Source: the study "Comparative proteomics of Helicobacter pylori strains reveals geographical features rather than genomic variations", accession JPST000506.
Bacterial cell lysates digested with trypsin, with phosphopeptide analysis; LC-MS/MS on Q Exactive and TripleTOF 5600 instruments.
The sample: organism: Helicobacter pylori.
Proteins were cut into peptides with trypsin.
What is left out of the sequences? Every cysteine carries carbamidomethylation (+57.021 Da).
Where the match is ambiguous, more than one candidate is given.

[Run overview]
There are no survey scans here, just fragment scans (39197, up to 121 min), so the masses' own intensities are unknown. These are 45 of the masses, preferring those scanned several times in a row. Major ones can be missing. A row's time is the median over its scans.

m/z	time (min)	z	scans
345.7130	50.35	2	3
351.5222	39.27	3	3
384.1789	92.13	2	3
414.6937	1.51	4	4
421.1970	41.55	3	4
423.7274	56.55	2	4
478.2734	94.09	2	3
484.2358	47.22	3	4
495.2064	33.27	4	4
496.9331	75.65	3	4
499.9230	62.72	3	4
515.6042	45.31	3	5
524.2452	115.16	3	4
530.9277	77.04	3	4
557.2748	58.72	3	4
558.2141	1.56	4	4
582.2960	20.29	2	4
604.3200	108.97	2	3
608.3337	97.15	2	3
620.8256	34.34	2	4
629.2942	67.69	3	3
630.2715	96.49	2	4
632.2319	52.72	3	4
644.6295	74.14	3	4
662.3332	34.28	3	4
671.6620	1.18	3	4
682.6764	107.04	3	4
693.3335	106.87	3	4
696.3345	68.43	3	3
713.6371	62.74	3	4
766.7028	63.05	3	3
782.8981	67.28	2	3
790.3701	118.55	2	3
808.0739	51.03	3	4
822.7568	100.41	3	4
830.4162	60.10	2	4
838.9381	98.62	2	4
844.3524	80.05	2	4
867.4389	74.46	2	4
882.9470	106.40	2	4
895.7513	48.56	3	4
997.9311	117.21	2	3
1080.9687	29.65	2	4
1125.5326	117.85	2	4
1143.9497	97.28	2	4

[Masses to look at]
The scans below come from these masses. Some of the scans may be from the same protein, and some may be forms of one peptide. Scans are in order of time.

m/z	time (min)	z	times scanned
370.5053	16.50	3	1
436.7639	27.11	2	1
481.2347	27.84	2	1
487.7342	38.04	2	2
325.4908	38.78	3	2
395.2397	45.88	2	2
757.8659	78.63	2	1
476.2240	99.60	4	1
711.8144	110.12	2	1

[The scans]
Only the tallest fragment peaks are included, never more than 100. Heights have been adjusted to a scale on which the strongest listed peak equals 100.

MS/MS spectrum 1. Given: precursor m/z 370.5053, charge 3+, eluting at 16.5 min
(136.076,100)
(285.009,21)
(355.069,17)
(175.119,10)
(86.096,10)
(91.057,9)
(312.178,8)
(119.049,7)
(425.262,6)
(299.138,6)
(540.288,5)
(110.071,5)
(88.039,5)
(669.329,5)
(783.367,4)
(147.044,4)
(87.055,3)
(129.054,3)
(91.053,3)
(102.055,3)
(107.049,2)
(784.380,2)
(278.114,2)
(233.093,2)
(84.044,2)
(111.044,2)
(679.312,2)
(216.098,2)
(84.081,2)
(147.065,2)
Possible peptides:
1) YYNEDIHR, probability 99%
Source protein: Polyamine aminopropyltransferase (speE, O25503)
Peak assignments: 175.119 [y1], 312.178 [y2], 425.262 [y3], 540.288 [y4], 669.329 [y5], 783.367 [y6], 299.138 [a2], 278.114 [int YN], 84.044 [E-H2O immonium], 86.096 [L/I immonium], 87.055 [N immonium], 88.039 [D immonium], 102.055 [E immonium], 110.071 [H immonium], 136.076 [Y immonium]

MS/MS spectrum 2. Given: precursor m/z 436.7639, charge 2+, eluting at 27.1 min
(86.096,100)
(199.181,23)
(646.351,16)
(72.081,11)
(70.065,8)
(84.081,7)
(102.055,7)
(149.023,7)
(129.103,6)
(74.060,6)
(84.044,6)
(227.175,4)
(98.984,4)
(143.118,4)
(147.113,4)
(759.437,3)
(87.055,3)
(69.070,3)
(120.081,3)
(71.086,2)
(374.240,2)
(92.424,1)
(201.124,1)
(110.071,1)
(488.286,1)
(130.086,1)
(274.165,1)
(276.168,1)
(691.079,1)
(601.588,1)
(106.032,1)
Possible peptides:
1) ILSANGGIK, probability 90%
Source protein: Geranyl transferase (BB451_02970, A0AB73QQK3)
Peak assignments: 147.113 [y1], 374.240 [y4], 488.286 [y5], 646.351 [y7], 759.437 [y8], 227.175 [b2], 129.103 [y1-H2O], 130.086 [y1-NH3], 199.181 [a2], 201.124 [int LS], 84.081 [K-NH3 immonium], 86.096 [L/I immonium], 87.055 [N immonium]

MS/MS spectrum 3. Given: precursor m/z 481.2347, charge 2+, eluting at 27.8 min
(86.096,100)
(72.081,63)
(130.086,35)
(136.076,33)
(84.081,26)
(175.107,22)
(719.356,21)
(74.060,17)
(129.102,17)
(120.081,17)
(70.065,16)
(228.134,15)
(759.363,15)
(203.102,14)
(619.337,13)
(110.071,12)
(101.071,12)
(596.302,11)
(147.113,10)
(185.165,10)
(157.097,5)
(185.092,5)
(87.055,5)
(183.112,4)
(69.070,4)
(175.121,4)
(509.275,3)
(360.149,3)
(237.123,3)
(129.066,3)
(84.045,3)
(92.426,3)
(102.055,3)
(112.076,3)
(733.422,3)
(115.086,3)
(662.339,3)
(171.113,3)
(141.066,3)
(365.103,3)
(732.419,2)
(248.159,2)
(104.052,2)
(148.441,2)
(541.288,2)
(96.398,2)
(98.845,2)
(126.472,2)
Possible peptides:
1) TTYSGGFTK, probability 90%
Source protein: Uncharacterized protein (BIZ48_07035, A0A0J8GZC8)
Peak assignments: 147.113 [y1], 248.159 [y2], 509.275 [y5], 596.302 [y6], 759.363 [y7], 203.102 [b2], 129.102 [y1-H2O], 130.086 [y1-NH3], 185.092 [b2-H2O], 74.060 [a1], 175.107 [a2], 84.081 [K-NH3 immonium], 120.081 [F immonium], 136.076 [Y immonium]

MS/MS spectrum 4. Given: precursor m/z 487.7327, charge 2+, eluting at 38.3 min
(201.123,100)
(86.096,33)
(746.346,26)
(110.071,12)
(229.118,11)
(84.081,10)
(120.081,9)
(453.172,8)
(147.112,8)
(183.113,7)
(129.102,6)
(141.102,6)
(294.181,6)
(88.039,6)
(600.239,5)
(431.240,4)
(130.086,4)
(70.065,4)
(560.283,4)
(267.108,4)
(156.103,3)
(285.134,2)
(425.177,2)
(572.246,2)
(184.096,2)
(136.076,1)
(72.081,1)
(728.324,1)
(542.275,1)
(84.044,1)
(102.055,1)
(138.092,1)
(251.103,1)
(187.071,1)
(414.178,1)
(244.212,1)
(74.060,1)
Possible peptides:
1) DLGEEHFK, probability 85%
Source protein: Albumin (ALB, P02769, Bos taurus), a common contaminant
Peak assignments: 147.112 [y1], 294.181 [y2], 431.240 [y3], 560.283 [y4], 746.346 [y6], 229.118 [b2], 129.102 [y1-H2O], 130.086 [y1-NH3], 542.275 [y4-H2O], 88.039 [a1], 201.123 [a2], 187.071 [int GE], 267.108 [int EH], 285.134 [int HF], 414.178 [int EHF], 453.172 [int GEEH], 84.044 [E-H2O immonium], 84.081 [K-NH3 immonium], 86.096 [L/I immonium], 102.055 [E immonium], 110.071 [H immonium], 120.081 [F immonium]

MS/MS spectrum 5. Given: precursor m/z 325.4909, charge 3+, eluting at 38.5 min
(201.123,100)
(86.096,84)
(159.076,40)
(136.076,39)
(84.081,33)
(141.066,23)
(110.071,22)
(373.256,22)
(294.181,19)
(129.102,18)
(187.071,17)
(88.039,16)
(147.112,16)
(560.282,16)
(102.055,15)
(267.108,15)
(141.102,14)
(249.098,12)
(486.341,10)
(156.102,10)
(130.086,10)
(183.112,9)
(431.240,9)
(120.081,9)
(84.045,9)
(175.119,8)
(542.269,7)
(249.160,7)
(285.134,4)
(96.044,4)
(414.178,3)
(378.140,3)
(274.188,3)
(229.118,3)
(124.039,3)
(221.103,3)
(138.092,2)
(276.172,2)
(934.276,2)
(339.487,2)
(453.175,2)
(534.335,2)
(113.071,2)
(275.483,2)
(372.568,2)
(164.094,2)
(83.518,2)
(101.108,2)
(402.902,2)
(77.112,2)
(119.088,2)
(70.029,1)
Same neutral mass as scan 4, at another charge and at about the same time. The peaks in common include that scan's b2, y1, y2, y3 and y4.
Possible peptides:
1) DLGEEHFK, probability 90%
Source protein: Albumin (ALB, P02769, Bos taurus), a common contaminant
Peak assignments: 147.112 [y1], 294.181 [y2], 431.240 [y3], 560.282 [y4], 229.118 [b2], 129.102 [y1-H2O], 130.086 [y1-NH3], 276.172 [y2-H2O], 542.269 [y4-H2O], 88.039 [a1], 201.123 [a2], 159.076 [int GE-CO], 187.071 [int GE], 249.098 [int EH-H2O], 267.108 [int EH], 285.134 [int HF], 414.178 [int EHF], 453.175 [int GEEH], 84.045 [E-H2O immonium], 84.081 [K-NH3 immonium], 86.096 [L/I immonium], 101.108 [K immonium], 102.055 [E immonium], 110.071 [H immonium], 120.081 [F immonium]

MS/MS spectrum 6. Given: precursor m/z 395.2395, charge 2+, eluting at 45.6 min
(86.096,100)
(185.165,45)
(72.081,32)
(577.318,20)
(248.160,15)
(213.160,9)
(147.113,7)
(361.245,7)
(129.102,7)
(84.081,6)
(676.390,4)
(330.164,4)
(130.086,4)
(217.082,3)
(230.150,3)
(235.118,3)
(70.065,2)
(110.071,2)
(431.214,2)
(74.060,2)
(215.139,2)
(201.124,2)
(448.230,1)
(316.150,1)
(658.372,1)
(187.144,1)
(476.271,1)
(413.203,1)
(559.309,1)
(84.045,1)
Possible peptides:
1) LVTDLTK, probability 95%
Source protein: Albumin (ALB, P02769, Bos taurus), a common contaminant
Peak assignments: 147.113 [y1], 248.160 [y2], 361.245 [y3], 476.271 [y4], 577.318 [y5], 676.390 [y6], 213.160 [b2], 129.102 [y1-H2O], 130.086 [y1-NH3], 230.150 [y2-H2O], 559.309 [y5-H2O], 658.372 [y6-H2O], 185.165 [a2], 187.144 [int LT-CO], 201.124 [int VT], 215.139 [int LT], 217.082 [int TD], 316.150 [int VTD], 330.164 [int TDL], 431.214 [int TDLT], 72.081 [V immonium], 74.060 [T immonium], 84.081 [K-NH3 immonium], 86.096 [L/I immonium]

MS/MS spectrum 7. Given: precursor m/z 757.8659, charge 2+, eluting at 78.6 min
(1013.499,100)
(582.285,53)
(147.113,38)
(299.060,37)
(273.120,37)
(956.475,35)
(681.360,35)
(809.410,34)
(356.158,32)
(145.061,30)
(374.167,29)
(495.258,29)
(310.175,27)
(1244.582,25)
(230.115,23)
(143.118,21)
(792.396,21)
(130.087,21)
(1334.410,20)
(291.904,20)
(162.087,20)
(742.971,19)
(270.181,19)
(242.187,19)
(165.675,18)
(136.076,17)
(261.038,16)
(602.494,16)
Possible peptides:
1) SGQTQGFQVSGQYK, probability 99%
Source protein: Uncharacterized protein (BIZ48_07035, A0A0J8GZC8)
Peak assignments: 147.113 [y1], 310.175 [y2], 495.258 [y4], 582.285 [y5], 681.360 [y6], 809.410 [y7], 956.475 [y8], 1013.499 [y9], 145.061 [b2], 273.120 [b3], 374.167 [b4], 130.087 [y1-NH3], 792.396 [y7-NH3], 356.158 [b4-H2O], 230.115 [int QT], 136.076 [Y immonium]

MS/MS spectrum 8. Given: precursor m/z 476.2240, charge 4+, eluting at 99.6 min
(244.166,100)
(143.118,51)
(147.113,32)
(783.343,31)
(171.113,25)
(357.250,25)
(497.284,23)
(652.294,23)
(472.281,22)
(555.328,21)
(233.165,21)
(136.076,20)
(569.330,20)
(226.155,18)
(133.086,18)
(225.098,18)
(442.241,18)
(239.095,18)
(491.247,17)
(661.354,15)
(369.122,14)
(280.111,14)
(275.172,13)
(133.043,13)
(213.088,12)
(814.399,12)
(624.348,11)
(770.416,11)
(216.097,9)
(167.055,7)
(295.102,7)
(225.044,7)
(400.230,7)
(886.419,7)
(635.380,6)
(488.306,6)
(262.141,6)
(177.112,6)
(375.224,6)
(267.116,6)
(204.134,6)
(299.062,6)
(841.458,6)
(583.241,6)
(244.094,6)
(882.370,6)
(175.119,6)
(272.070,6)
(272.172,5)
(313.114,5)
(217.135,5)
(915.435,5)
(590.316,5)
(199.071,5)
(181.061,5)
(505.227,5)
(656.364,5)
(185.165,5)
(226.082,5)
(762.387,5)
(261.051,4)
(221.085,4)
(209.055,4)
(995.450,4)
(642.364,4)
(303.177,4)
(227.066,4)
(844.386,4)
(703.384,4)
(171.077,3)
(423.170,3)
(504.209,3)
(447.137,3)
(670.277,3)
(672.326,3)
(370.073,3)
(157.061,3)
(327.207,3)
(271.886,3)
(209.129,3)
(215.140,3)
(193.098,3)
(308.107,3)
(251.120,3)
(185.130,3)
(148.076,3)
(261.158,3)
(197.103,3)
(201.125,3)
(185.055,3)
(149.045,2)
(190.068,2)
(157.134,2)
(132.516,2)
Possible peptides:
1) NECFLSHKDDSPDLPK, probability 98%
Source protein: Albumin (ALB, P02769, Bos taurus), a common contaminant
Peak assignments: 147.113 [y1], 244.166 [y2], 357.250 [y3], 472.281 [y4], 569.330 [y5], 656.364 [y6], 886.419 [y8], 244.094 [b2], 226.155 [y2-H2O], 226.082 [b2-H2O], 227.066 [b2-NH3], 216.097 [a2], 133.043 [C(cam) immonium]

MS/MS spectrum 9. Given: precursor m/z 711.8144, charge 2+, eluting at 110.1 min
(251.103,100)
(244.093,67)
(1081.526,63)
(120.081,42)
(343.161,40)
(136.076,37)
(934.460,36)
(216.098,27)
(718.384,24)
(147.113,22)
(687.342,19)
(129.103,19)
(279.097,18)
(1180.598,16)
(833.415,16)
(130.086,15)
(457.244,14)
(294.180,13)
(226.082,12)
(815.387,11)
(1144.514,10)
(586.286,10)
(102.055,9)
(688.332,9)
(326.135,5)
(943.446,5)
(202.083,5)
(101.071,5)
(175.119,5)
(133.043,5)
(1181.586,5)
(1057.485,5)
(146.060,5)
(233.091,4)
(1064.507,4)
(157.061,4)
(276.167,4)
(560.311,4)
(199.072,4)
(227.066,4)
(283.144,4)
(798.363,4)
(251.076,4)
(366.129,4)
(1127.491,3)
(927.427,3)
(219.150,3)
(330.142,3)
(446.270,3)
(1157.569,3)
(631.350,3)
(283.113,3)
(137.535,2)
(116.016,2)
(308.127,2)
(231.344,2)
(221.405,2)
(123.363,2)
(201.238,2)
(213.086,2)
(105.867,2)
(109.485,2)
Possible peptides:
1) DYSNQQTEYFK, probability 99%
Source protein: Geranyl transferase (BB451_02970, A0AB73QQK3)
Peak assignments: 147.113 [y1], 294.180 [y2], 457.244 [y3], 586.286 [y4], 687.342 [y5], 815.387 [y6], 943.446 [y7], 1057.485 [y8], 1144.514 [y9], 279.097 [b2], 366.129 [b3], 129.103 [y1-H2O], 130.086 [y1-NH3], 798.363 [y6-NH3], 1127.491 [y9-NH3], 251.103 [a2], 202.083 [int SN], 330.142 [int SNQ], 101.071 [Q immonium], 102.055 [E immonium], 120.081 [F immonium], 136.076 [Y immonium]

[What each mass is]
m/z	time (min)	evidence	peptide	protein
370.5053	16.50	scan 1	YYNEDIHR	speE
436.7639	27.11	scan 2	ILSANGGIK	Geranyl transferase (A0AB73QQK3)
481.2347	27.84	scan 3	TTYSGGFTK	Uncharacterized protein (A0A0J8GZC8)
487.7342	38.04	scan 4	DLGEEHFK	ALB of Bos taurus, a contaminant
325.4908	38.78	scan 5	DLGEEHFK	ALB of Bos taurus, a contaminant
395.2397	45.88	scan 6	LVTDLTK	ALB of Bos taurus, a contaminant
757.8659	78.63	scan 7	SGQTQGFQVSGQYK	Uncharacterized protein (A0A0J8GZC8)
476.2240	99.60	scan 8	NECFLSHKDDSPDLPK	ALB of Bos taurus, a contaminant
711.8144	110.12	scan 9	DYSNQQTEYFK	Geranyl transferase (A0AB73QQK3)

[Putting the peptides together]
- Scans 2 and 9: 2 peptides of Geranyl transferase (BB451_02970, A0AB73QQK3). These scans cover residues 66-76 and 149-157 of its 303 residues.
- Scans 3 and 7: 2 peptides of Uncharacterized protein (BIZ48_07035, A0A0J8GZC8). These scans cover residues 169-182 and 210-218 of its 471 residues.
- Scans 4, 5, 6 and 8: 3 peptides of Albumin (ALB, P02769, Bos taurus), a common contaminant. These scans cover residues 37-44, 123-138 and 257-263 of its 607 residues.